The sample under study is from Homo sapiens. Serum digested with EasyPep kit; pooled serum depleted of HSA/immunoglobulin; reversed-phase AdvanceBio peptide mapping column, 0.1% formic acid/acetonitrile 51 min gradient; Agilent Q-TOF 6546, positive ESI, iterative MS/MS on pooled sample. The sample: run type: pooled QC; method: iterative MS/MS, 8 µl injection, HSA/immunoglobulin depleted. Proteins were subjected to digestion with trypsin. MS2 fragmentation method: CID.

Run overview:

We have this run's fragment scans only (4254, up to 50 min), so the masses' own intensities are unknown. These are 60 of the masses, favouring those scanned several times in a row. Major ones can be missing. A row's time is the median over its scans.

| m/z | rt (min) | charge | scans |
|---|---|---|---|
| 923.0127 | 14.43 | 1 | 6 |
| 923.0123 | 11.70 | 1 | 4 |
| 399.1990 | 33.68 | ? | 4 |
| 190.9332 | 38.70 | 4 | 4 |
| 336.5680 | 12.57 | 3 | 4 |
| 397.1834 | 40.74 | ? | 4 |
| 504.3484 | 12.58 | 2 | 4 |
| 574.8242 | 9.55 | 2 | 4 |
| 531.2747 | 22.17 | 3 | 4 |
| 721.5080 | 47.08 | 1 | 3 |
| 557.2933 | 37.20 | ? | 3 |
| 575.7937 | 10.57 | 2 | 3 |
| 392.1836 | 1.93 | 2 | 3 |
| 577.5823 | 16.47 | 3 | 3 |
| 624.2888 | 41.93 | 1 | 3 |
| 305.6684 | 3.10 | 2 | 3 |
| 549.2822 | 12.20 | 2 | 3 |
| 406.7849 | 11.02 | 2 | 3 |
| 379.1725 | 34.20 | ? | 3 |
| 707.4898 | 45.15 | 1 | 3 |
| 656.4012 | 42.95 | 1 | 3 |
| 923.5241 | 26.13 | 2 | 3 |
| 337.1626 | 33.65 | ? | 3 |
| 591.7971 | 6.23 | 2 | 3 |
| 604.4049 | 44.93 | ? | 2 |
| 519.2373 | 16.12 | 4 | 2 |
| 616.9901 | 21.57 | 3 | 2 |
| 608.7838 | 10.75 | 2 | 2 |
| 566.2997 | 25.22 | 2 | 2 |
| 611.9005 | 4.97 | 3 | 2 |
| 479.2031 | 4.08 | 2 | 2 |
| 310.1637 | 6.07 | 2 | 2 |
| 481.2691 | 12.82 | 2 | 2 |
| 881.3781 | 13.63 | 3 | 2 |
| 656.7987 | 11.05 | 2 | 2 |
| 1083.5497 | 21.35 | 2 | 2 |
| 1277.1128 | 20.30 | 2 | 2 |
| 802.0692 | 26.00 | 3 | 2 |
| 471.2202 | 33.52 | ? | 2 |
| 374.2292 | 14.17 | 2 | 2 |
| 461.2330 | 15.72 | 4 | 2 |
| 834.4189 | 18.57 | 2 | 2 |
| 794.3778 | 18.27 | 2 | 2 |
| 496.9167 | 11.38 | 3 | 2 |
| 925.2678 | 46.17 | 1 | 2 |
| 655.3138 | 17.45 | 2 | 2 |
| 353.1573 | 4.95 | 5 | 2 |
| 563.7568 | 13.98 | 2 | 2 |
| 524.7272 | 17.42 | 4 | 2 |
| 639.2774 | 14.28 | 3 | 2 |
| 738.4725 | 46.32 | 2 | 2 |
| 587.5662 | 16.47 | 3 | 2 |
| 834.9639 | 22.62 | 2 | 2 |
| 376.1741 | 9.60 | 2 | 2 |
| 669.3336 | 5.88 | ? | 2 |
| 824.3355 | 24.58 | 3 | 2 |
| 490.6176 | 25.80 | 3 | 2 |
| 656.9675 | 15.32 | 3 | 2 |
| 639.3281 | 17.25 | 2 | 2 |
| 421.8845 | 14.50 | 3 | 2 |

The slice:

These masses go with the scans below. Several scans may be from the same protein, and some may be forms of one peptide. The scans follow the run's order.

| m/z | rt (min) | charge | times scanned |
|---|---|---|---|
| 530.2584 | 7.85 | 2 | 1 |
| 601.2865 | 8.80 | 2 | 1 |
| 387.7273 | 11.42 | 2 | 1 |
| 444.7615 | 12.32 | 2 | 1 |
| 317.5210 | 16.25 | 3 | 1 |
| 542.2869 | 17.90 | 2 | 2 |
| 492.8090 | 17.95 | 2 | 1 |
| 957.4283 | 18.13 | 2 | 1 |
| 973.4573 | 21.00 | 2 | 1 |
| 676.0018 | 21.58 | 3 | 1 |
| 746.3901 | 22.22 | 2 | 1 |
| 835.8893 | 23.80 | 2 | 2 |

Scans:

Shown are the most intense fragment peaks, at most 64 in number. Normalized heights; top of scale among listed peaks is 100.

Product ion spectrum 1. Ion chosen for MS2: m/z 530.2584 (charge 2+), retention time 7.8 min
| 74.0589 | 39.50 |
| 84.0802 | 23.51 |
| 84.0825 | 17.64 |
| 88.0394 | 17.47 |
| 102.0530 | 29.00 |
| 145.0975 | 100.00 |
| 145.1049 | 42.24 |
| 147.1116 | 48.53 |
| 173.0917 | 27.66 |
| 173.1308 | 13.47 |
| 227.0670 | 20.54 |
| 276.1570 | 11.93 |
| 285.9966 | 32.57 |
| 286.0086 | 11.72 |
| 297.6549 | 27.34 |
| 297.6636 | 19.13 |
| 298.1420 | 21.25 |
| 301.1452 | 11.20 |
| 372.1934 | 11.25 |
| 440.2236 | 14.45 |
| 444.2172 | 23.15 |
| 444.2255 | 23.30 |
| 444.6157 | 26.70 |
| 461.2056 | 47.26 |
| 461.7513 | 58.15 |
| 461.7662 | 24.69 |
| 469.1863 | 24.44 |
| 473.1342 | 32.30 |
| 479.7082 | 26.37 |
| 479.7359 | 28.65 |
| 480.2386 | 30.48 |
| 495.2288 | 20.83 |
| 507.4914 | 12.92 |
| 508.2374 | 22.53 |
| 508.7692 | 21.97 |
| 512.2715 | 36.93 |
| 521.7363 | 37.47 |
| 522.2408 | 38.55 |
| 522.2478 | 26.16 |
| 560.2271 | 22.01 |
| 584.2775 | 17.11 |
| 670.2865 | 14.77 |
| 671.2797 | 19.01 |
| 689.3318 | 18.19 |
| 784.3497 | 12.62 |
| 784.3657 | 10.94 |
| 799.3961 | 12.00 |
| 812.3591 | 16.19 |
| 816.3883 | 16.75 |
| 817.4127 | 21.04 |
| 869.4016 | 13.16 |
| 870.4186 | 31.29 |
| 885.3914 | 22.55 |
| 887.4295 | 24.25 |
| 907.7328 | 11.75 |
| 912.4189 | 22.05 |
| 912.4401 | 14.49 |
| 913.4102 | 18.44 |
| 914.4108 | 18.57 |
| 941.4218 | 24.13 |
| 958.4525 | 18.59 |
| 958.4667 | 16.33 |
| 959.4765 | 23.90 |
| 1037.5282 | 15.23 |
Possible identities:
1. TAAQNLYEK, carrying a sodium ion in place of a proton (+21.982 Da) at an undetermined site [good, 90%]
Peak annotations:
| 74.0589 | 39.50 | a1
| 84.0802 | 23.51 | ?
| 84.0825 | 17.64 | immonium K-NH3
| 88.0394 | 17.47 | ?
| 102.0530 | 29.00 | ?
| 145.0975 | 100.00 | a2
| 145.1049 | 42.24 | ?
| 147.1116 | 48.53 | y1
| 173.0917 | 27.66 | b2
| 173.1308 | 13.47 | ?
| 227.0670 | 20.54 | ?
| 276.1570 | 11.93 | ?
| 285.9966 | 32.57 | ?
| 286.0086 | 11.72 | ?
| 297.6549 | 27.34 | ?
| 297.6636 | 19.13 | ?
| 298.1420 | 21.25 | y2
| 301.1452 | 11.20 | ?
| 372.1934 | 11.25 | b4
| 440.2236 | 14.45 | ?
| 444.2172 | 23.15 | y7++
| 444.2255 | 23.30 | ?
| 444.6157 | 26.70 | ?
| 461.2056 | 47.26 | y3
| 461.7513 | 58.15 | ?
| 461.7662 | 24.69 | ?
| 469.1863 | 24.44 | ?
| 473.1342 | 32.30 | ?
| 479.7082 | 26.37 | ?
| 479.7359 | 28.65 | y8++
| 480.2386 | 30.48 | y8++ 13C
| 495.2288 | 20.83 | ?
| 507.4914 | 12.92 | ?
| 508.2374 | 22.53 | ?
| 508.7692 | 21.97 | ?
| 512.2715 | 36.93 | ?
| 521.7363 | 37.47 | p-NH3++
| 522.2408 | 38.55 | p-NH3++ 13C
| 522.2478 | 26.16 | ?
| 560.2271 | 22.01 | ?
| 584.2775 | 17.11 | ?
| 670.2865 | 14.77 | ?
| 671.2797 | 19.01 | ?
| 689.3318 | 18.19 | ?
| 784.3497 | 12.62 | ?
| 784.3657 | 10.94 | ?
| 799.3961 | 12.00 | ?
| 812.3591 | 16.19 | ?
| 816.3883 | 16.75 | y6
| 817.4127 | 21.04 | ?
| 869.4016 | 13.16 | y7-H2O
| 870.4186 | 31.29 | y7-NH3
| 885.3914 | 22.55 | ?
| 887.4295 | 24.25 | y7
| 907.7328 | 11.75 | ?
| 912.4189 | 22.05 | ?
| 912.4401 | 14.49 | ?
| 913.4102 | 18.44 | b8
| 914.4108 | 18.57 | b8 13C
| 941.4218 | 24.13 | y8-NH3
| 958.4525 | 18.59 | ?
| 958.4667 | 16.33 | y8
| 959.4765 | 23.90 | ?
| 1037.5282 | 15.23 | ?

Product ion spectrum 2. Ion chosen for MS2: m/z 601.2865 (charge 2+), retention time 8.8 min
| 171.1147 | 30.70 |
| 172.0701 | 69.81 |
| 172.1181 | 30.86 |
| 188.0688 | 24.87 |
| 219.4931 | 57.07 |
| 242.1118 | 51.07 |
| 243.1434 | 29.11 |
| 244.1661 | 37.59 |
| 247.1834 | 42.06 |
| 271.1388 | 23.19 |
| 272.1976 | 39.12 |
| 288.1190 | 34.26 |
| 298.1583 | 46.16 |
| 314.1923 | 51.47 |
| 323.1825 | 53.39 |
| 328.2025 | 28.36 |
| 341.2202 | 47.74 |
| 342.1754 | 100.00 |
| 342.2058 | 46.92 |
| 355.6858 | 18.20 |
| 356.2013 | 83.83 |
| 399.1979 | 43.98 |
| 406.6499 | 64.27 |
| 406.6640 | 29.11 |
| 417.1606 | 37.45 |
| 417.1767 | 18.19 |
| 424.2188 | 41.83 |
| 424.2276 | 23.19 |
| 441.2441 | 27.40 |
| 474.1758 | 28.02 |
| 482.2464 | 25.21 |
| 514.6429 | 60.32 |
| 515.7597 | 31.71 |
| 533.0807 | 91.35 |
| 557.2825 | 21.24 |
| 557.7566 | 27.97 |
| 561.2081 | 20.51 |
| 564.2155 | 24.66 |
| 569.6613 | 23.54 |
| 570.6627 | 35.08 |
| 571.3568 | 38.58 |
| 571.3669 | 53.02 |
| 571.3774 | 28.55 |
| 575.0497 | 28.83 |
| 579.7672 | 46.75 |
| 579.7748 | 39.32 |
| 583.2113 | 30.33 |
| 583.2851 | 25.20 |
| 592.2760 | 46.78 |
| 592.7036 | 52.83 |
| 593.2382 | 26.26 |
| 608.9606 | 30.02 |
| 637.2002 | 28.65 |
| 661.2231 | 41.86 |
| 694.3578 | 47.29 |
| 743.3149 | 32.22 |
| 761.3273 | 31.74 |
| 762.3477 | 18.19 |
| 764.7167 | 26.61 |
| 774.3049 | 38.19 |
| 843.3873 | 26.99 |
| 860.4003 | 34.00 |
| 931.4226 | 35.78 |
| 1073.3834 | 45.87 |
Possible identities:
1. GNVAVTVSGHTC(cam) [firm, 99%]
Peak annotations:
| 171.1147 | 30.70 | ?
| 172.0701 | 69.81 | b2
| 172.1181 | 30.86 | ?
| 188.0688 | 24.87 | ?
| 219.4931 | 57.07 | ?
| 242.1118 | 51.07 | ?
| 243.1434 | 29.11 | a3
| 244.1661 | 37.59 | ?
| 247.1834 | 42.06 | ?
| 271.1388 | 23.19 | b3
| 272.1976 | 39.12 | ?
| 288.1190 | 34.26 | ?
| 298.1583 | 46.16 | ?
| 314.1923 | 51.47 | ?
| 323.1825 | 53.39 | ?
| 328.2025 | 28.36 | ?
| 341.2202 | 47.74 | ?
| 342.1754 | 100.00 | b4
| 342.2058 | 46.92 | ?
| 355.6858 | 18.20 | ?
| 356.2013 | 83.83 | ?
| 399.1979 | 43.98 | ?
| 406.6499 | 64.27 | ?
| 406.6640 | 29.11 | ?
| 417.1606 | 37.45 | y3
| 417.1767 | 18.19 | ?
| 424.2188 | 41.83 | b5-NH3
| 424.2276 | 23.19 | ?
| 441.2441 | 27.40 | b5
| 474.1758 | 28.02 | y4
| 482.2464 | 25.21 | ?
| 514.6429 | 60.32 | ?
| 515.7597 | 31.71 | y10++
| 533.0807 | 91.35 | ?
| 557.2825 | 21.24 | ?
| 557.7566 | 27.97 | ?
| 561.2081 | 20.51 | y5
| 564.2155 | 24.66 | ?
| 569.6613 | 23.54 | ?
| 570.6627 | 35.08 | ?
| 571.3568 | 38.58 | ?
| 571.3669 | 53.02 | ?
| 571.3774 | 28.55 | ?
| 575.0497 | 28.83 | ?
| 579.7672 | 46.75 | ?
| 579.7748 | 39.32 | ?
| 583.2113 | 30.33 | ?
| 583.2851 | 25.20 | ?
| 592.2760 | 46.78 | p-H2O++
| 592.7036 | 52.83 | ?
| 593.2382 | 26.26 | ?
| 608.9606 | 30.02 | ?
| 637.2002 | 28.65 | ?
| 661.2231 | 41.86 | ?
| 694.3578 | 47.29 | ?
| 743.3149 | 32.22 | y7-H2O
| 761.3273 | 31.74 | y7
| 762.3477 | 18.19 | ?
| 764.7167 | 26.61 | ?
| 774.3049 | 38.19 | ?
| 843.3873 | 26.99 | ?
| 860.4003 | 34.00 | y8
| 931.4226 | 35.78 | y9
| 1073.3834 | 45.87 | ?

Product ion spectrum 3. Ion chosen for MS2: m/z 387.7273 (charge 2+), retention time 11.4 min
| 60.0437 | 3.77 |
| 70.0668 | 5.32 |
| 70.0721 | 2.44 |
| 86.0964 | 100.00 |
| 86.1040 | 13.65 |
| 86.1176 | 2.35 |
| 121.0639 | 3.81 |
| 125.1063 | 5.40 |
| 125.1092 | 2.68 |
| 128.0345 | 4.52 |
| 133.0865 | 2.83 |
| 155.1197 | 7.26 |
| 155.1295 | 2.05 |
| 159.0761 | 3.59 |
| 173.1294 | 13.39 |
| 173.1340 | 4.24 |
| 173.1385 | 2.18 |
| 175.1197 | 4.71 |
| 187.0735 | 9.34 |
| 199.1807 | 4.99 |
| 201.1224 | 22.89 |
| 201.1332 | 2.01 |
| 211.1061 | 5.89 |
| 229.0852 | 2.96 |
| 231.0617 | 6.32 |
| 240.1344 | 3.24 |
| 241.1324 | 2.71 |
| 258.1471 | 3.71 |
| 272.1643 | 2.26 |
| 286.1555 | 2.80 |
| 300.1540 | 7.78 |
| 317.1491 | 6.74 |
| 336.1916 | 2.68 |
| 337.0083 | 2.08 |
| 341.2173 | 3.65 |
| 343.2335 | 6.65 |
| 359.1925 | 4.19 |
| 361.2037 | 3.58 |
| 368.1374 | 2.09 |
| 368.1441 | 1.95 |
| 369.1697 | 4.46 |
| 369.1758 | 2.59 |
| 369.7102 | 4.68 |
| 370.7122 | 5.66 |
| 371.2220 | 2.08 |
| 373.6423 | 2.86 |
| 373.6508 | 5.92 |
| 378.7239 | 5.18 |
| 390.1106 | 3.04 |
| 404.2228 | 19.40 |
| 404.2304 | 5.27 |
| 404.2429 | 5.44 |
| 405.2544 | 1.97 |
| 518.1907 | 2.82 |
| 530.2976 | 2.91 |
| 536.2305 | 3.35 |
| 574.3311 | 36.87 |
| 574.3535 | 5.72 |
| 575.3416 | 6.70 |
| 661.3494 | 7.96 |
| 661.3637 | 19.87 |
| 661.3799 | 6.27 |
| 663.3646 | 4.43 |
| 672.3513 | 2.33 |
Possible identities:
1. LSGITGAR [good, 95%]
Peak annotations:
| 60.0437 | 3.77 | immonium S
| 70.0668 | 5.32 | ?
| 70.0721 | 2.44 | ?
| 86.0964 | 100.00 | immonium L/I
| 86.1040 | 13.65 | ?
| 86.1176 | 2.35 | ?
| 121.0639 | 3.81 | ?
| 125.1063 | 5.40 | ?
| 125.1092 | 2.68 | ?
| 128.0345 | 4.52 | ?
| 133.0865 | 2.83 | ?
| 155.1197 | 7.26 | ?
| 155.1295 | 2.05 | ?
| 159.0761 | 3.59 | int TG
| 173.1294 | 13.39 | a2
| 173.1340 | 4.24 | ?
| 173.1385 | 2.18 | ?
| 175.1197 | 4.71 | y1
| 187.0735 | 9.34 | ?
| 199.1807 | 4.99 | ?
| 201.1224 | 22.89 | b2
| 201.1332 | 2.01 | ?
| 211.1061 | 5.89 | ?
| 229.0852 | 2.96 | ?
| 231.0617 | 6.32 | ?
| 240.1344 | 3.24 | b3-H2O
| 241.1324 | 2.71 | ?
| 258.1471 | 3.71 | b3
| 272.1643 | 2.26 | ?
| 286.1555 | 2.80 | y3-NH3
| 300.1540 | 7.78 | ?
| 317.1491 | 6.74 | ?
| 336.1916 | 2.68 | ?
| 337.0083 | 2.08 | ?
| 341.2173 | 3.65 | ?
| 343.2335 | 6.65 | a4
| 359.1925 | 4.19 | int SGIT
| 361.2037 | 3.58 | ?
| 368.1374 | 2.09 | ?
| 368.1441 | 1.95 | ?
| 369.1697 | 4.46 | ?
| 369.1758 | 2.59 | ?
| 369.7102 | 4.68 | ?
| 370.7122 | 5.66 | ?
| 371.2220 | 2.08 | b4
| 373.6423 | 2.86 | ?
| 373.6508 | 5.92 | ?
| 378.7239 | 5.18 | p-H2O++
| 390.1106 | 3.04 | ?
| 404.2228 | 19.40 | y4
| 404.2304 | 5.27 | ?
| 404.2429 | 5.44 | ?
| 405.2544 | 1.97 | ?
| 518.1907 | 2.82 | ?
| 530.2976 | 2.91 | ?
| 536.2305 | 3.35 | ?
| 574.3311 | 36.87 | y6
| 574.3535 | 5.72 | ?
| 575.3416 | 6.70 | ?
| 661.3494 | 7.96 | ?
| 661.3637 | 19.87 | y7
| 661.3799 | 6.27 | ?
| 663.3646 | 4.43 | ?
| 672.3513 | 2.33 | ?

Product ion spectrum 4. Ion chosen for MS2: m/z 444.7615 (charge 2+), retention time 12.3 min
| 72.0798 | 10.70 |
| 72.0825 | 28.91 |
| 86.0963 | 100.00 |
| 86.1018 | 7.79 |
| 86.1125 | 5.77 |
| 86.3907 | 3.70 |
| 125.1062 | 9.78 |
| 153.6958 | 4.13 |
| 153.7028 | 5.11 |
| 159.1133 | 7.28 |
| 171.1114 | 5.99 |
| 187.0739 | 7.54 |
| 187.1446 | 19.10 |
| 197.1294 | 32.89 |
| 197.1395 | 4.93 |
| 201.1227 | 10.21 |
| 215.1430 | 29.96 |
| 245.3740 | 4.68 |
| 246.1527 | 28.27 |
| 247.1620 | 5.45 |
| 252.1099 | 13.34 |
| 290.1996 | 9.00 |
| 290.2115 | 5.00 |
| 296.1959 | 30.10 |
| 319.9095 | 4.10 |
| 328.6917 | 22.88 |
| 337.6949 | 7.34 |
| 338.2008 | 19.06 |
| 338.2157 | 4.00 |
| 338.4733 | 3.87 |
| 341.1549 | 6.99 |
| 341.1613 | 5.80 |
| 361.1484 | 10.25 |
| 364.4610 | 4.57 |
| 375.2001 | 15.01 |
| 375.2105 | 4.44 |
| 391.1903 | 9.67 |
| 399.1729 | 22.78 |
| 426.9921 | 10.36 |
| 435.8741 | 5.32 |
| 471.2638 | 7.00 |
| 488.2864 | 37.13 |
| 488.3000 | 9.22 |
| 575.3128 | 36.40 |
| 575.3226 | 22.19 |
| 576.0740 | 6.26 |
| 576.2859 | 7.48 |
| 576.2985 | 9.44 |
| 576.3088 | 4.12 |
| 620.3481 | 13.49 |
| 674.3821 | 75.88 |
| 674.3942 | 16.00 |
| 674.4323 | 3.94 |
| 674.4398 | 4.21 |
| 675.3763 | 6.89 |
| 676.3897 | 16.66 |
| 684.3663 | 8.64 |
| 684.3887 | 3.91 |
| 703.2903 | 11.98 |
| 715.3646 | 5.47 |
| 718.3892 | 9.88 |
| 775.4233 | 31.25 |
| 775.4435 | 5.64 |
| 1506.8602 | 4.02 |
Possible identities:
1. LTVSIEAR [good, 95%]
Peak annotations:
| 72.0798 | 10.70 | immonium V
| 72.0825 | 28.91 | ?
| 86.0963 | 100.00 | immonium L/I
| 86.1018 | 7.79 | ?
| 86.1125 | 5.77 | ?
| 86.3907 | 3.70 | ?
| 125.1062 | 9.78 | ?
| 153.6958 | 4.13 | ?
| 153.7028 | 5.11 | ?
| 159.1133 | 7.28 | ?
| 171.1114 | 5.99 | ?
| 187.0739 | 7.54 | ?
| 187.1446 | 19.10 | a2
| 197.1294 | 32.89 | b2-H2O
| 197.1395 | 4.93 | ?
| 201.1227 | 10.21 | int TV
| 215.1430 | 29.96 | b2
| 245.3740 | 4.68 | ?
| 246.1527 | 28.27 | y2
| 247.1620 | 5.45 | ?
| 252.1099 | 13.34 | ?
| 290.1996 | 9.00 | ?
| 290.2115 | 5.00 | ?
| 296.1959 | 30.10 | b3-H2O
| 319.9095 | 4.10 | ?
| 328.6917 | 22.88 | y6-H2O++
| 337.6949 | 7.34 | y6++
| 338.2008 | 19.06 | ?
| 338.2157 | 4.00 | ?
| 338.4733 | 3.87 | ?
| 341.1549 | 6.99 | ?
| 341.1613 | 5.80 | ?
| 361.1484 | 10.25 | ?
| 364.4610 | 4.57 | ?
| 375.2001 | 15.01 | y3
| 375.2105 | 4.44 | ?
| 391.1903 | 9.67 | ?
| 399.1729 | 22.78 | ?
| 426.9921 | 10.36 | ?
| 435.8741 | 5.32 | ?
| 471.2638 | 7.00 | y4-NH3
| 488.2864 | 37.13 | y4
| 488.3000 | 9.22 | ?
| 575.3128 | 36.40 | y5
| 575.3226 | 22.19 | ?
| 576.0740 | 6.26 | ?
| 576.2859 | 7.48 | ?
| 576.2985 | 9.44 | ?
| 576.3088 | 4.12 | ?
| 620.3481 | 13.49 | ?
| 674.3821 | 75.88 | y6
| 674.3942 | 16.00 | ?
| 674.4323 | 3.94 | ?
| 674.4398 | 4.21 | ?
| 675.3763 | 6.89 | ?
| 676.3897 | 16.66 | ?
| 684.3663 | 8.64 | ?
| 684.3887 | 3.91 | ?
| 703.2903 | 11.98 | ?
| 715.3646 | 5.47 | ?
| 718.3892 | 9.88 | ?
| 775.4233 | 31.25 | y7
| 775.4435 | 5.64 | ?
| 1506.8602 | 4.02 | ?

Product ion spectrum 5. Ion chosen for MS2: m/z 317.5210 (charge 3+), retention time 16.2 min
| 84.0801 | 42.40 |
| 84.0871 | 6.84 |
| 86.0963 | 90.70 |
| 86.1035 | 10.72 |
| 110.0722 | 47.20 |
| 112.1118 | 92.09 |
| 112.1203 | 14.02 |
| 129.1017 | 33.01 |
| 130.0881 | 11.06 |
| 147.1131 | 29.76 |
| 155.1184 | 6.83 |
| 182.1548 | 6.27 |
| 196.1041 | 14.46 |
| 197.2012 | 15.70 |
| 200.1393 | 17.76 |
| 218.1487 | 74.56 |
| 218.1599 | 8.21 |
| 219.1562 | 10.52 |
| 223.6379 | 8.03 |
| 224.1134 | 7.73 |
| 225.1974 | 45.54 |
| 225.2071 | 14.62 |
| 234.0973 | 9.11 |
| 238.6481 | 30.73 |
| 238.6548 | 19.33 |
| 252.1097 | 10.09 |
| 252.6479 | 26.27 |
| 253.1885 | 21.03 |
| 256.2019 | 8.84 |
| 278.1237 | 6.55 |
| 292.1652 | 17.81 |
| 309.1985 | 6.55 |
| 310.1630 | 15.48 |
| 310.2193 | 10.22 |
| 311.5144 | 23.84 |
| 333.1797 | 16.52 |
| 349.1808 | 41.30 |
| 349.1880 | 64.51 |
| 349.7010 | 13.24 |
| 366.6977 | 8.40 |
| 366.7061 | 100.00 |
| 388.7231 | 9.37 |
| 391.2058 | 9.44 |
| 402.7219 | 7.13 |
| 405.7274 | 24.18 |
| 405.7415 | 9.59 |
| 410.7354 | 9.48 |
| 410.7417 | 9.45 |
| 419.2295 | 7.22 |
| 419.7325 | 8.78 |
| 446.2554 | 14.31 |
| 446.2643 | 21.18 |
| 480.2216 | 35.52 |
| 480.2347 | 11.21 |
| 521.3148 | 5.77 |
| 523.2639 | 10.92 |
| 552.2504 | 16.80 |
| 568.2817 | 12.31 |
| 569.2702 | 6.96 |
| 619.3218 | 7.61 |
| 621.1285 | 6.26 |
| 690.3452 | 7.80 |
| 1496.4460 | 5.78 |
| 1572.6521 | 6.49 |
Possible identities:
1. TFVRDIAK isolated at M+1 [good, 85%]
2. other [speculative, 15%]
Peak annotations:
| 84.0801 | 42.40 | immonium K-NH3
| 84.0871 | 6.84 | ?
| 86.0963 | 90.70 | immonium L/I
| 86.1035 | 10.72 | ?
| 110.0722 | 47.20 | ?
| 112.1118 | 92.09 | ?
| 112.1203 | 14.02 | ?
| 129.1017 | 33.01 | y1-H2O
| 130.0881 | 11.06 | y1-NH3
| 147.1131 | 29.76 | y1
| 155.1184 | 6.83 | ?
| 182.1548 | 6.27 | ?
| 196.1041 | 14.46 | ?
| 197.2012 | 15.70 | ?
| 200.1393 | 17.76 | y2-H2O
| 218.1487 | 74.56 | y2
| 218.1599 | 8.21 | ?
| 219.1562 | 10.52 | ?
| 223.6379 | 8.03 | y4++
| 224.1134 | 7.73 | ?
| 225.1974 | 45.54 | ?
| 225.2071 | 14.62 | ?
| 234.0973 | 9.11 | ?
| 238.6481 | 30.73 | ?
| 238.6548 | 19.33 | ?
| 252.1097 | 10.09 | ?
| 252.6479 | 26.27 | b4++
| 253.1885 | 21.03 | ?
| 256.2019 | 8.84 | ?
| 278.1237 | 6.55 | ?
| 292.1652 | 17.81 | ?
| 309.1985 | 6.55 | ?
| 310.1630 | 15.48 | b5++
| 310.2193 | 10.22 | ?
| 311.5144 | 23.84 | p-NH3+++
| 333.1797 | 16.52 | ?
| 349.1808 | 41.30 | ?
| 349.1880 | 64.51 | ?
| 349.7010 | 13.24 | ?
| 366.6977 | 8.40 | ?
| 366.7061 | 100.00 | b6++
| 388.7231 | 9.37 | ?
| 391.2058 | 9.44 | ?
| 402.7219 | 7.13 | ?
| 405.7274 | 24.18 | ?
| 405.7415 | 9.59 | ?
| 410.7354 | 9.48 | ?
| 410.7417 | 9.45 | ?
| 419.2295 | 7.22 | ?
| 419.7325 | 8.78 | ?
| 446.2554 | 14.31 | ?
| 446.2643 | 21.18 | y4
| 480.2216 | 35.52 | ?
| 480.2347 | 11.21 | ?
| 521.3148 | 5.77 | ?
| 523.2639 | 10.92 | ?
| 552.2504 | 16.80 | ?
| 568.2817 | 12.31 | ?
| 569.2702 | 6.96 | ?
| 619.3218 | 7.61 | b5
| 621.1285 | 6.26 | ?
| 690.3452 | 7.80 | ?
| 1496.4460 | 5.78 | ?
| 1572.6521 | 6.49 | ?

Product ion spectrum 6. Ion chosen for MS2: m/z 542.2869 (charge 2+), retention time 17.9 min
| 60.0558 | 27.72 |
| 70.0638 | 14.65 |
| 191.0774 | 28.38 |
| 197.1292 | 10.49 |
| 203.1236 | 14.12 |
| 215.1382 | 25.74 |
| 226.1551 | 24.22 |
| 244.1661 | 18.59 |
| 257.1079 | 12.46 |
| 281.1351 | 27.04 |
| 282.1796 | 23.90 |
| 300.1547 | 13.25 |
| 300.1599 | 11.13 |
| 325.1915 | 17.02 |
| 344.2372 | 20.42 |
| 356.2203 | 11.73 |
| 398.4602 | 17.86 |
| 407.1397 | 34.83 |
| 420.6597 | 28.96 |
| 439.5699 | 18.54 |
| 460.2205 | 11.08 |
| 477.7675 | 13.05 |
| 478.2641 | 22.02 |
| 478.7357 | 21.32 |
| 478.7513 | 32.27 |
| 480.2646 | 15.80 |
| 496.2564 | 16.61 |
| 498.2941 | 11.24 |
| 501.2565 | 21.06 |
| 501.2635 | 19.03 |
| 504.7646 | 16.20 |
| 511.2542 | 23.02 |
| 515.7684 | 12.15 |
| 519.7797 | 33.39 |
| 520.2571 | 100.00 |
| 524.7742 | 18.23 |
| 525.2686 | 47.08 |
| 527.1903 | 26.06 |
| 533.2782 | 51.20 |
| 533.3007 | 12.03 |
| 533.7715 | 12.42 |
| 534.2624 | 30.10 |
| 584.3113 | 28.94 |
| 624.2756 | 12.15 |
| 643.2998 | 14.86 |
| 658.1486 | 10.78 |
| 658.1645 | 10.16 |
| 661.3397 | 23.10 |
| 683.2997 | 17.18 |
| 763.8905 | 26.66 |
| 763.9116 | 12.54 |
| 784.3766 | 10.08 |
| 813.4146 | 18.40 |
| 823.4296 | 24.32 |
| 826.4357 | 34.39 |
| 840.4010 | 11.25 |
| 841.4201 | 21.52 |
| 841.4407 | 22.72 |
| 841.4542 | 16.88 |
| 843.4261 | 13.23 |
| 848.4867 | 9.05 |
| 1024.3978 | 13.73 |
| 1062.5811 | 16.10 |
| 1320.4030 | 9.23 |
Possible identities:
1. EIGELYLPK with a sodium ion in place of a proton (+21.982 Da) (unlocalised) [speculative, 30%]
2. other [fair, 70%]
Peak annotations:
| 60.0558 | 27.72 | ?
| 70.0638 | 14.65 | immonium P
| 191.0774 | 28.38 | ?
| 197.1292 | 10.49 | ?
| 203.1236 | 14.12 | ?
| 215.1382 | 25.74 | a2
| 226.1551 | 24.22 | y2-H2O
| 244.1661 | 18.59 | y2
| 257.1079 | 12.46 | ?
| 281.1351 | 27.04 | ?
| 282.1796 | 23.90 | ?
| 300.1547 | 13.25 | b3
| 300.1599 | 11.13 | ?
| 325.1915 | 17.02 | ?
| 344.2372 | 20.42 | ?
| 356.2203 | 11.73 | ?
| 398.4602 | 17.86 | ?
| 407.1397 | 34.83 | ?
| 420.6597 | 28.96 | ?
| 439.5699 | 18.54 | ?
| 460.2205 | 11.08 | ?
| 477.7675 | 13.05 | y8++
| 478.2641 | 22.02 | ?
| 478.7357 | 21.32 | ?
| 478.7513 | 32.27 | ?
| 480.2646 | 15.80 | ?
| 496.2564 | 16.61 | ?
| 498.2941 | 11.24 | ?
| 501.2565 | 21.06 | ?
| 501.2635 | 19.03 | ?
| 504.7646 | 16.20 | ?
| 511.2542 | 23.02 | ?
| 515.7684 | 12.15 | ?
| 519.7797 | 33.39 | ?
| 520.2571 | 100.00 | ?
| 524.7742 | 18.23 | ?
| 525.2686 | 47.08 | ?
| 527.1903 | 26.06 | ?
| 533.2782 | 51.20 | p-H2O++
| 533.3007 | 12.03 | ?
| 533.7715 | 12.42 | p-NH3++
| 534.2624 | 30.10 | ?
| 584.3113 | 28.94 | ?
| 624.2756 | 12.15 | ?
| 643.2998 | 14.86 | ?
| 658.1486 | 10.78 | ?
| 658.1645 | 10.16 | ?
| 661.3397 | 23.10 | ?
| 683.2997 | 17.18 | ?
| 763.8905 | 26.66 | ?
| 763.9116 | 12.54 | ?
| 784.3766 | 10.08 | ?
| 813.4146 | 18.40 | ?
| 823.4296 | 24.32 | y7-H2O
| 826.4357 | 34.39 | ?
| 840.4010 | 11.25 | b7
| 841.4201 | 21.52 | ?
| 841.4407 | 22.72 | y7
| 841.4542 | 16.88 | ?
| 843.4261 | 13.23 | ?
| 848.4867 | 9.05 | ?
| 1024.3978 | 13.73 | ?
| 1062.5811 | 16.10 | ?
| 1320.4030 | 9.23 | ?

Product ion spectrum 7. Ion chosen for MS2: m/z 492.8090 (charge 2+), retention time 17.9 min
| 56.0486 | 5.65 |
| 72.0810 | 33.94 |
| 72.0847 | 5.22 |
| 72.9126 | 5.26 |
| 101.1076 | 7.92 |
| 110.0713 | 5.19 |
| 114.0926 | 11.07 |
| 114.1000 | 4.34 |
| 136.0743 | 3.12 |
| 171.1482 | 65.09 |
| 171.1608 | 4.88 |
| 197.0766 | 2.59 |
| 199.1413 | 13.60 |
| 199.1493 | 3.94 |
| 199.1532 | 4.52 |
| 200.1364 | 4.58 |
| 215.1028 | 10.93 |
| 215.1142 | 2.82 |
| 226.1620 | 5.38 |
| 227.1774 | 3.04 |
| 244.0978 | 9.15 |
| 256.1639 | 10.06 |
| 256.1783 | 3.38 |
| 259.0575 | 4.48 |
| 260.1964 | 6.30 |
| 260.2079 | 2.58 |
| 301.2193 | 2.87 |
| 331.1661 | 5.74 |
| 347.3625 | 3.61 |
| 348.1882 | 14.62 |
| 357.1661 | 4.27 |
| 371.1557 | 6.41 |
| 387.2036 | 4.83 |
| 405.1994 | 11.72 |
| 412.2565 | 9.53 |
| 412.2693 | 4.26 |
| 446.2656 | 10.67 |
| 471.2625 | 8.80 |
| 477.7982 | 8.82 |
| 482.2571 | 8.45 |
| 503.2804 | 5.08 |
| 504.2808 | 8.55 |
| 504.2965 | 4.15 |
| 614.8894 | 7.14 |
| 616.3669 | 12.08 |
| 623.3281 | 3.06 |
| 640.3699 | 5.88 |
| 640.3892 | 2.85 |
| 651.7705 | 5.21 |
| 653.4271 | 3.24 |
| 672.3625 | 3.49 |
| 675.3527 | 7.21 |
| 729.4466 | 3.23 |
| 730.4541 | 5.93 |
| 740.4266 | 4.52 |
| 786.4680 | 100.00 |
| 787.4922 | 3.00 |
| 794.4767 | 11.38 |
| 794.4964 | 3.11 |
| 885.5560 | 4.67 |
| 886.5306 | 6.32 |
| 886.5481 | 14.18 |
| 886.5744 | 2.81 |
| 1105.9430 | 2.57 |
Possible identities:
1. VVGLIQDLK [firm, 99%]
Peak annotations:
| 56.0486 | 5.65 | ?
| 72.0810 | 33.94 | immonium V
| 72.0847 | 5.22 | ?
| 72.9126 | 5.26 | ?
| 101.1076 | 7.92 | immonium K
| 110.0713 | 5.19 | ?
| 114.0926 | 11.07 | ?
| 114.1000 | 4.34 | ?
| 136.0743 | 3.12 | ?
| 171.1482 | 65.09 | a2
| 171.1608 | 4.88 | ?
| 197.0766 | 2.59 | ?
| 199.1413 | 13.60 | b2
| 199.1493 | 3.94 | ?
| 199.1532 | 4.52 | ?
| 200.1364 | 4.58 | ?
| 215.1028 | 10.93 | ?
| 215.1142 | 2.82 | ?
| 226.1620 | 5.38 | ?
| 227.1774 | 3.04 | ?
| 244.0978 | 9.15 | ?
| 256.1639 | 10.06 | b3
| 256.1783 | 3.38 | ?
| 259.0575 | 4.48 | ?
| 260.1964 | 6.30 | y2
| 260.2079 | 2.58 | ?
| 301.2193 | 2.87 | ?
| 331.1661 | 5.74 | ?
| 347.3625 | 3.61 | ?
| 348.1882 | 14.62 | ?
| 357.1661 | 4.27 | ?
| 371.1557 | 6.41 | ?
| 387.2036 | 4.83 | ?
| 405.1994 | 11.72 | ?
| 412.2565 | 9.53 | int GLIQ
| 412.2693 | 4.26 | ?
| 446.2656 | 10.67 | ?
| 471.2625 | 8.80 | ?
| 477.7982 | 8.82 | ?
| 482.2571 | 8.45 | ?
| 503.2804 | 5.08 | y4
| 504.2808 | 8.55 | ?
| 504.2965 | 4.15 | ?
| 614.8894 | 7.14 | ?
| 616.3669 | 12.08 | y5
| 623.3281 | 3.06 | ?
| 640.3699 | 5.88 | ?
| 640.3892 | 2.85 | ?
| 651.7705 | 5.21 | ?
| 653.4271 | 3.24 | ?
| 672.3625 | 3.49 | ?
| 675.3527 | 7.21 | ?
| 729.4466 | 3.23 | y6
| 730.4541 | 5.93 | ?
| 740.4266 | 4.52 | ?
| 786.4680 | 100.00 | y7
| 787.4922 | 3.00 | ?
| 794.4767 | 11.38 | ?
| 794.4964 | 3.11 | ?
| 885.5560 | 4.67 | ?
| 886.5306 | 6.32 | ?
| 886.5481 | 14.18 | ?
| 886.5744 | 2.81 | ?
| 1105.9430 | 2.57 | ?

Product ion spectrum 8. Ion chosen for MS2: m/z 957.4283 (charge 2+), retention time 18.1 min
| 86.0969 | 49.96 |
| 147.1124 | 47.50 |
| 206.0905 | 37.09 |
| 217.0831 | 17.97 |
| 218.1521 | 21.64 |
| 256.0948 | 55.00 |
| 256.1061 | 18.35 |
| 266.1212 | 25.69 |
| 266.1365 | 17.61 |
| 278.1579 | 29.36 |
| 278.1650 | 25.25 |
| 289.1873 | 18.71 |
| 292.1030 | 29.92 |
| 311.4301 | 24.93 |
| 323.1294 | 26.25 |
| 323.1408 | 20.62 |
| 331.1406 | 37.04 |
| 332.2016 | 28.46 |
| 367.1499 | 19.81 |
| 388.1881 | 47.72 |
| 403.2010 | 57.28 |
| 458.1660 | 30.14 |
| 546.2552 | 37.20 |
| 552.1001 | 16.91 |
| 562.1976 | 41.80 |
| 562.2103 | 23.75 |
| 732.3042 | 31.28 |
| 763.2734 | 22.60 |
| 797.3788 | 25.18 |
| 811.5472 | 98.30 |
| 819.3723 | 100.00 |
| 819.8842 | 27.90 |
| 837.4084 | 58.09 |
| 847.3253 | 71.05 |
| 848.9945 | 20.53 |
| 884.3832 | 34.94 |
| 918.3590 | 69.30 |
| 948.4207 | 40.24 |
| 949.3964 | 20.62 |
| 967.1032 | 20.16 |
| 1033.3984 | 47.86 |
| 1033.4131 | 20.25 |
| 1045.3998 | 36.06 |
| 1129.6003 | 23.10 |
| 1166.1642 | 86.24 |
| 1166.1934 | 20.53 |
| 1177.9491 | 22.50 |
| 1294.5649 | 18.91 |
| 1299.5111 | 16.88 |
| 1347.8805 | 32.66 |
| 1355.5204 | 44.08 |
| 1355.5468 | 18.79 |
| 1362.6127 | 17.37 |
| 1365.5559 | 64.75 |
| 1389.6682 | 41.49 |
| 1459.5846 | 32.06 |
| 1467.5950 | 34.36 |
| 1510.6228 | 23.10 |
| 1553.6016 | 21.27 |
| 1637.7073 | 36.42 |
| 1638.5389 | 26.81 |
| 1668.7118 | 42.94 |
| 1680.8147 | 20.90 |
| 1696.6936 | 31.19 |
Possible identities:
1. LYGSEAFATDFQDSAAAK plus a sodium ion in place of a proton (+21.982 Da), site not determined [speculative, 35%]
2. other [fair, 65%]
Peak annotations:
| 86.0969 | 49.96 | immonium L/I
| 147.1124 | 47.50 | y1
| 206.0905 | 37.09 | ?
| 217.0831 | 17.97 | ?
| 218.1521 | 21.64 | y2
| 256.0948 | 55.00 | ?
| 256.1061 | 18.35 | ?
| 266.1212 | 25.69 | ?
| 266.1365 | 17.61 | ?
| 278.1579 | 29.36 | ?
| 278.1650 | 25.25 | ?
| 289.1873 | 18.71 | y3
| 292.1030 | 29.92 | ?
| 311.4301 | 24.93 | ?
| 323.1294 | 26.25 | ?
| 323.1408 | 20.62 | ?
| 331.1406 | 37.04 | ?
| 332.2016 | 28.46 | ?
| 367.1499 | 19.81 | ?
| 388.1881 | 47.72 | ?
| 403.2010 | 57.28 | b4-H2O
| 458.1660 | 30.14 | ?
| 546.2552 | 37.20 | ?
| 552.1001 | 16.91 | ?
| 562.1976 | 41.80 | ?
| 562.2103 | 23.75 | ?
| 732.3042 | 31.28 | ?
| 763.2734 | 22.60 | ?
| 797.3788 | 25.18 | ?
| 811.5472 | 98.30 | ?
| 819.3723 | 100.00 | y16++
| 819.8842 | 27.90 | ?
| 837.4084 | 58.09 | y8
| 847.3253 | 71.05 | ?
| 848.9945 | 20.53 | ?
| 884.3832 | 34.94 | ?
| 918.3590 | 69.30 | ?
| 948.4207 | 40.24 | p-H2O++
| 949.3964 | 20.62 | ?
| 967.1032 | 20.16 | ?
| 1033.3984 | 47.86 | ?
| 1033.4131 | 20.25 | ?
| 1045.3998 | 36.06 | ?
| 1129.6003 | 23.10 | ?
| 1166.1642 | 86.24 | ?
| 1166.1934 | 20.53 | ?
| 1177.9491 | 22.50 | ?
| 1294.5649 | 18.91 | ?
| 1299.5111 | 16.88 | ?
| 1347.8805 | 32.66 | ?
| 1355.5204 | 44.08 | ?
| 1355.5468 | 18.79 | ?
| 1362.6127 | 17.37 | ?
| 1365.5559 | 64.75 | ?
| 1389.6682 | 41.49 | ?
| 1459.5846 | 32.06 | ?
| 1467.5950 | 34.36 | b13
| 1510.6228 | 23.10 | ?
| 1553.6016 | 21.27 | ?
| 1637.7073 | 36.42 | y16
| 1638.5389 | 26.81 | ?
| 1668.7118 | 42.94 | a16
| 1680.8147 | 20.90 | ?
| 1696.6936 | 31.19 | b16

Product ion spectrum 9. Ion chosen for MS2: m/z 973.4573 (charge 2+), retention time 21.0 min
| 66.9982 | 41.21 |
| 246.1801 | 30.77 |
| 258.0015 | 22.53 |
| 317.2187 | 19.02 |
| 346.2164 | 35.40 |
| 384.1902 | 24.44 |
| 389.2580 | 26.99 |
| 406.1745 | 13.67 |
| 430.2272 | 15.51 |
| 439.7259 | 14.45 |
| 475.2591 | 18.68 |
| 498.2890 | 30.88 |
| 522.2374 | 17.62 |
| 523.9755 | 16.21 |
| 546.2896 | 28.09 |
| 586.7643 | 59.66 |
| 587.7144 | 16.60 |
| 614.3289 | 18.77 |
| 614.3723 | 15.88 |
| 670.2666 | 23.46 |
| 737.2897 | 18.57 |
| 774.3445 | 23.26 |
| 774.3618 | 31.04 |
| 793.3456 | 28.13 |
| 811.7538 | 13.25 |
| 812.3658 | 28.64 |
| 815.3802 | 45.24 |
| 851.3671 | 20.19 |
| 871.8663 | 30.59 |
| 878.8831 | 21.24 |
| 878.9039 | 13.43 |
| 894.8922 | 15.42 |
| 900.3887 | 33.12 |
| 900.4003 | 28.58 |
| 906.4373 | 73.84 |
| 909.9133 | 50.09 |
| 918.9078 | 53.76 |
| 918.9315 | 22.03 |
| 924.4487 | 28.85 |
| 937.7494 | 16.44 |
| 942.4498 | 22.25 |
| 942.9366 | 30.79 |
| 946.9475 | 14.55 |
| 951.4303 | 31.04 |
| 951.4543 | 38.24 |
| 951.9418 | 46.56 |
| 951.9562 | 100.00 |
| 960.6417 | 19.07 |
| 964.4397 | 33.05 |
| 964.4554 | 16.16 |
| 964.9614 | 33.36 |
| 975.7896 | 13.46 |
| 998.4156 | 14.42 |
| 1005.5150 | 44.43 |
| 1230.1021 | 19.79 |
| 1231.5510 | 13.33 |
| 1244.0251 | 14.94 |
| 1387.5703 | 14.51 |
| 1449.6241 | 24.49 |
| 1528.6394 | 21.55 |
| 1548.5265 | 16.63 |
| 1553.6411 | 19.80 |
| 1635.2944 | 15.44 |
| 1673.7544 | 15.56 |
Possible identities:
1. AVLDVFEEGTEASAATAVK with a calcium ion in place of two protons (+37.947 Da); the site is not settled [tentative, 40%]
2. other [tentative, 60%]
Peak annotations:
| 66.9982 | 41.21 | ?
| 246.1801 | 30.77 | y2
| 258.0015 | 22.53 | ?
| 317.2187 | 19.02 | y3
| 346.2164 | 35.40 | ?
| 384.1902 | 24.44 | ?
| 389.2580 | 26.99 | ?
| 406.1745 | 13.67 | ?
| 430.2272 | 15.51 | ?
| 439.7259 | 14.45 | ?
| 475.2591 | 18.68 | ?
| 498.2890 | 30.88 | b5
| 522.2374 | 17.62 | ?
| 523.9755 | 16.21 | ?
| 546.2896 | 28.09 | ?
| 586.7643 | 59.66 | ?
| 587.7144 | 16.60 | ?
| 614.3289 | 18.77 | ?
| 614.3723 | 15.88 | ?
| 670.2666 | 23.46 | ?
| 737.2897 | 18.57 | ?
| 774.3445 | 23.26 | y15++
| 774.3618 | 31.04 | ?
| 793.3456 | 28.13 | ?
| 811.7538 | 13.25 | ?
| 812.3658 | 28.64 | ?
| 815.3802 | 45.24 | ?
| 851.3671 | 20.19 | ?
| 871.8663 | 30.59 | ?
| 878.8831 | 21.24 | ?
| 878.9039 | 13.43 | ?
| 894.8922 | 15.42 | ?
| 900.3887 | 33.12 | ?
| 900.4003 | 28.58 | ?
| 906.4373 | 73.84 | ?
| 909.9133 | 50.09 | ?
| 918.9078 | 53.76 | ?
| 918.9315 | 22.03 | ?
| 924.4487 | 28.85 | ?
| 937.7494 | 16.44 | ?
| 942.4498 | 22.25 | ?
| 942.9366 | 30.79 | ?
| 946.9475 | 14.55 | ?
| 951.4303 | 31.04 | ?
| 951.4543 | 38.24 | ?
| 951.9418 | 46.56 | ?
| 951.9562 | 100.00 | ?
| 960.6417 | 19.07 | ?
| 964.4397 | 33.05 | ?
| 964.4554 | 16.16 | p-H2O++
| 964.9614 | 33.36 | p-H2O++ 13C
| 975.7896 | 13.46 | ?
| 998.4156 | 14.42 | b9
| 1005.5150 | 44.43 | y11
| 1230.1021 | 19.79 | ?
| 1231.5510 | 13.33 | ?
| 1244.0251 | 14.94 | ?
| 1387.5703 | 14.51 | ?
| 1449.6241 | 24.49 | ?
| 1528.6394 | 21.55 | b15
| 1548.5265 | 16.63 | ?
| 1553.6411 | 19.80 | ?
| 1635.2944 | 15.44 | ?
| 1673.7544 | 15.56 | ?

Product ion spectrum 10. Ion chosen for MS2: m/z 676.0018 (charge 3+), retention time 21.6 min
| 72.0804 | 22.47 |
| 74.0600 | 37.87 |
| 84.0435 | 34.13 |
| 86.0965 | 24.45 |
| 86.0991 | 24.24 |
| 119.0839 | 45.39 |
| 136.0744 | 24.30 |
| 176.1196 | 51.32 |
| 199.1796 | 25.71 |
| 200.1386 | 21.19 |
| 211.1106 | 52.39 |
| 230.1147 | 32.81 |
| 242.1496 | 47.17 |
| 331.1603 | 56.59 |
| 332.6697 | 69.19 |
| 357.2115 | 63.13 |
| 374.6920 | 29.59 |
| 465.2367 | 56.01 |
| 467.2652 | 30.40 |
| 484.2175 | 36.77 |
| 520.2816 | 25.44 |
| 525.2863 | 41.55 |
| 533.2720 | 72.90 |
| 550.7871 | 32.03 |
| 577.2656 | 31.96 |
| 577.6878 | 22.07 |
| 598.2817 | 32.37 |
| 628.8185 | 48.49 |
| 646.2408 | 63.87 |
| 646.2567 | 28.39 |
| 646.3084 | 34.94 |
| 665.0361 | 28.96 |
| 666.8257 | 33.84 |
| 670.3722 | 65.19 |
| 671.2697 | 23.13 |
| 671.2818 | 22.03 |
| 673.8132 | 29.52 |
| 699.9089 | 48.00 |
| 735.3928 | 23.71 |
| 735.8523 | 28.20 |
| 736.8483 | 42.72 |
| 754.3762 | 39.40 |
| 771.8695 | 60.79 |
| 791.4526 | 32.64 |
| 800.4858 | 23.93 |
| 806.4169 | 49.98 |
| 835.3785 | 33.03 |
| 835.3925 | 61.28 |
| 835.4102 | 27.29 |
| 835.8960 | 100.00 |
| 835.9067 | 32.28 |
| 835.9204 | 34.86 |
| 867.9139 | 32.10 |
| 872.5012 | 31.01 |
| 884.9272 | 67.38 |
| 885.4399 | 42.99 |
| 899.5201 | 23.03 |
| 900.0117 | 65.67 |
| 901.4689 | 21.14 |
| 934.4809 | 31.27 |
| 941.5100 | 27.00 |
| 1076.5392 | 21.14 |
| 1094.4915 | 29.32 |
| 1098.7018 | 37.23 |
Possible identities:
1. GSLVQASEANLQAAQDFVR with a sodium ion in place of a proton (+21.982 Da) (unlocalised) [tentative, 40%]
2. other [tentative, 60%]
Peak annotations:
| 72.0804 | 22.47 | immonium V
| 74.0600 | 37.87 | ?
| 84.0435 | 34.13 | immonium Q-NH3
| 86.0965 | 24.45 | immonium L/I
| 86.0991 | 24.24 | ?
| 119.0839 | 45.39 | ?
| 136.0744 | 24.30 | ?
| 176.1196 | 51.32 | ?
| 199.1796 | 25.71 | ?
| 200.1386 | 21.19 | ?
| 211.1106 | 52.39 | ?
| 230.1147 | 32.81 | ?
| 242.1496 | 47.17 | ?
| 331.1603 | 56.59 | ?
| 332.6697 | 69.19 | y5++
| 357.2115 | 63.13 | b4
| 374.6920 | 29.59 | ?
| 465.2367 | 56.01 | ?
| 467.2652 | 30.40 | b5-H2O
| 484.2175 | 36.77 | ?
| 520.2816 | 25.44 | ?
| 525.2863 | 41.55 | ?
| 533.2720 | 72.90 | ?
| 550.7871 | 32.03 | ?
| 577.2656 | 31.96 | ?
| 577.6878 | 22.07 | ?
| 598.2817 | 32.37 | ?
| 628.8185 | 48.49 | ?
| 646.2408 | 63.87 | ?
| 646.2567 | 28.39 | ?
| 646.3084 | 34.94 | ?
| 665.0361 | 28.96 | ?
| 666.8257 | 33.84 | ?
| 670.3722 | 65.19 | ?
| 671.2697 | 23.13 | ?
| 671.2818 | 22.03 | ?
| 673.8132 | 29.52 | ?
| 699.9089 | 48.00 | ?
| 735.3928 | 23.71 | y6
| 735.8523 | 28.20 | y13++
| 736.8483 | 42.72 | ?
| 754.3762 | 39.40 | ?
| 771.8695 | 60.79 | ?
| 791.4526 | 32.64 | ?
| 800.4858 | 23.93 | ?
| 806.4169 | 49.98 | y7
| 835.3785 | 33.03 | ?
| 835.3925 | 61.28 | y15++
| 835.4102 | 27.29 | ?
| 835.8960 | 100.00 | y15++ 13C
| 835.9067 | 32.28 | ?
| 835.9204 | 34.86 | ?
| 867.9139 | 32.10 | ?
| 872.5012 | 31.01 | ?
| 884.9272 | 67.38 | y16++
| 885.4399 | 42.99 | ?
| 899.5201 | 23.03 | ?
| 900.0117 | 65.67 | ?
| 901.4689 | 21.14 | ?
| 934.4809 | 31.27 | y8
| 941.5100 | 27.00 | ?
| 1076.5392 | 21.14 | ?
| 1094.4915 | 29.32 | ?
| 1098.7018 | 37.23 | ?

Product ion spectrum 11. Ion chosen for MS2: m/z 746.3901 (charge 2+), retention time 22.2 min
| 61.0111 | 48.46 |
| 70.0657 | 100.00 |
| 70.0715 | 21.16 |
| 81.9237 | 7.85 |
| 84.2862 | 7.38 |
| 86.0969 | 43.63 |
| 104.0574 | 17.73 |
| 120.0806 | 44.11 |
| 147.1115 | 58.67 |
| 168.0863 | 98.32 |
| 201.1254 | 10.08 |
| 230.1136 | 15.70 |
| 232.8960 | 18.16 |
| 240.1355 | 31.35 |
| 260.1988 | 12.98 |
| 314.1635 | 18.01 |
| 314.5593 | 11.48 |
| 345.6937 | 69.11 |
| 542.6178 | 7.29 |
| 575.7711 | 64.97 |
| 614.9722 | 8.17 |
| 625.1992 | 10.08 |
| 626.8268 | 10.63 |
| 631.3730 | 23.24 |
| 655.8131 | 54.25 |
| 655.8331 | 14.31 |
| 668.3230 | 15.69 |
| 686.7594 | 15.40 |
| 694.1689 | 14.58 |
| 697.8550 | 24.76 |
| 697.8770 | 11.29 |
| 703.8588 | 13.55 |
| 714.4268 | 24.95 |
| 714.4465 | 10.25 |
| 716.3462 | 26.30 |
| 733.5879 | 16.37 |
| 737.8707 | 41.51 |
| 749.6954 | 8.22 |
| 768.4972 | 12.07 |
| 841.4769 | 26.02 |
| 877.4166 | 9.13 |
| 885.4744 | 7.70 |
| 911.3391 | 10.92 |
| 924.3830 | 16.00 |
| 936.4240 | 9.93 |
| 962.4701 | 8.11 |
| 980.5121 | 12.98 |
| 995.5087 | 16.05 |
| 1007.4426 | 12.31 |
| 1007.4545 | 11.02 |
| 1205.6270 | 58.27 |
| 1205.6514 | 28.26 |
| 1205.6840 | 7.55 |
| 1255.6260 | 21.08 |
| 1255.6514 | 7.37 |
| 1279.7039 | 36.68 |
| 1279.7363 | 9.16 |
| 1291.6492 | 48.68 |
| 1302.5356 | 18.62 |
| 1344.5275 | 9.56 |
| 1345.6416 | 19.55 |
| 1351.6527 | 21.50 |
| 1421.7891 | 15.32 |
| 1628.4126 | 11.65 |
Possible identities: unknown

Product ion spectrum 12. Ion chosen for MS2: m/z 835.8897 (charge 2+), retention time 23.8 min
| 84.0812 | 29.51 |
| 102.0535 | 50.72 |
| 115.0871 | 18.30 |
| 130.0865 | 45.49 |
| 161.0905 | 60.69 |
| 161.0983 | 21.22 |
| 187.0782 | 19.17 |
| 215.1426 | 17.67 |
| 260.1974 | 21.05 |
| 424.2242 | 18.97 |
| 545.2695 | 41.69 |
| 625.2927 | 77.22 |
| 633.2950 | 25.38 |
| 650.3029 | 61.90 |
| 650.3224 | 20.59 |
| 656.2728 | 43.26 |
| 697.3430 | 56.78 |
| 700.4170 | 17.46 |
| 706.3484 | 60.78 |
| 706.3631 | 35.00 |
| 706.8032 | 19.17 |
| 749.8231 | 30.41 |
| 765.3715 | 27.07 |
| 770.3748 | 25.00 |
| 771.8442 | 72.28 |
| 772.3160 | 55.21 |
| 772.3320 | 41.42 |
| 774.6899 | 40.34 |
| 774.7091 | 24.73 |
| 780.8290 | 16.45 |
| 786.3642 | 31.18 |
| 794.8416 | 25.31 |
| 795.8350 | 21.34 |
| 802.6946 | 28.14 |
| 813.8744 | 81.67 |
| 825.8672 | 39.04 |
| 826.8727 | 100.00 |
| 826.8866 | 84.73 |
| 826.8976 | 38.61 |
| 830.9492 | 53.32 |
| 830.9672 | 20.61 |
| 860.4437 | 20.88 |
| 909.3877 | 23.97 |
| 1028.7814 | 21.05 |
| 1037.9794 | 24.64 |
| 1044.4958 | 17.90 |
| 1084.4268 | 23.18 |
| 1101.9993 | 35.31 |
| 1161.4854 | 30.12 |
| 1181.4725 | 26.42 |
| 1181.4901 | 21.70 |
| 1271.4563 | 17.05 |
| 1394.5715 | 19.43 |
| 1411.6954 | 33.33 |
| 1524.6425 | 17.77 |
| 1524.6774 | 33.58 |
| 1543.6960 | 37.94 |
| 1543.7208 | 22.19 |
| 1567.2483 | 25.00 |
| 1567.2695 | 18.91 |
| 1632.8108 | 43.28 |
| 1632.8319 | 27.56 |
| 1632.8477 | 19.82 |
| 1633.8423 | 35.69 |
Possible identities: no confident match

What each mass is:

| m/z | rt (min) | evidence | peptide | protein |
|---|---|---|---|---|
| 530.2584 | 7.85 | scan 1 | TAAQNLYEK, carrying a sodium ion in place of a proton (+21.982 Da) at an undetermined site | APOC2 |
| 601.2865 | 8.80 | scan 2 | GNVAVTVSGHTC(cam) | PLG |
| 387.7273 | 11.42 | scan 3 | LSGITGAR | SERPINA3 |
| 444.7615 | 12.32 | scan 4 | LTVSIEAR | CPN2 |
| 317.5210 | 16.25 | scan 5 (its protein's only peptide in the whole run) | TFVRDIAK isolated at M+1 | TBC1D24 (rests on one peptide) |
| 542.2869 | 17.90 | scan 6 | EIGELYLPK with a sodium ion in place of a proton (+21.982 Da) (unlocalised) (only a guess) | SERPINA3, if the peptide is right |
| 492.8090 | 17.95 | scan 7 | VVGLIQDLK | SERPINA7 |
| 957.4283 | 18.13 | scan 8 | LYGSEAFATDFQDSAAAK with a sodium ion in place of a proton (+21.982 Da) (unlocalised) (only a guess) | SERPINA3, if the peptide is right |
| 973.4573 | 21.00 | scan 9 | AVLDVFEEGTEASAATAVK, carrying a calcium ion in place of two protons (+37.947 Da) at an undetermined site (only a guess) | SERPINA3, if the peptide is right |
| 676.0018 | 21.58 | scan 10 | GSLVQASEANLQAAQDFVR with a sodium ion in place of a proton (+21.982 Da) (unlocalised) (only a guess) | ITIH1, if the peptide is right |
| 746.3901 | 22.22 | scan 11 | unknown | - |
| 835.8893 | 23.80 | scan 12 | unknown | - |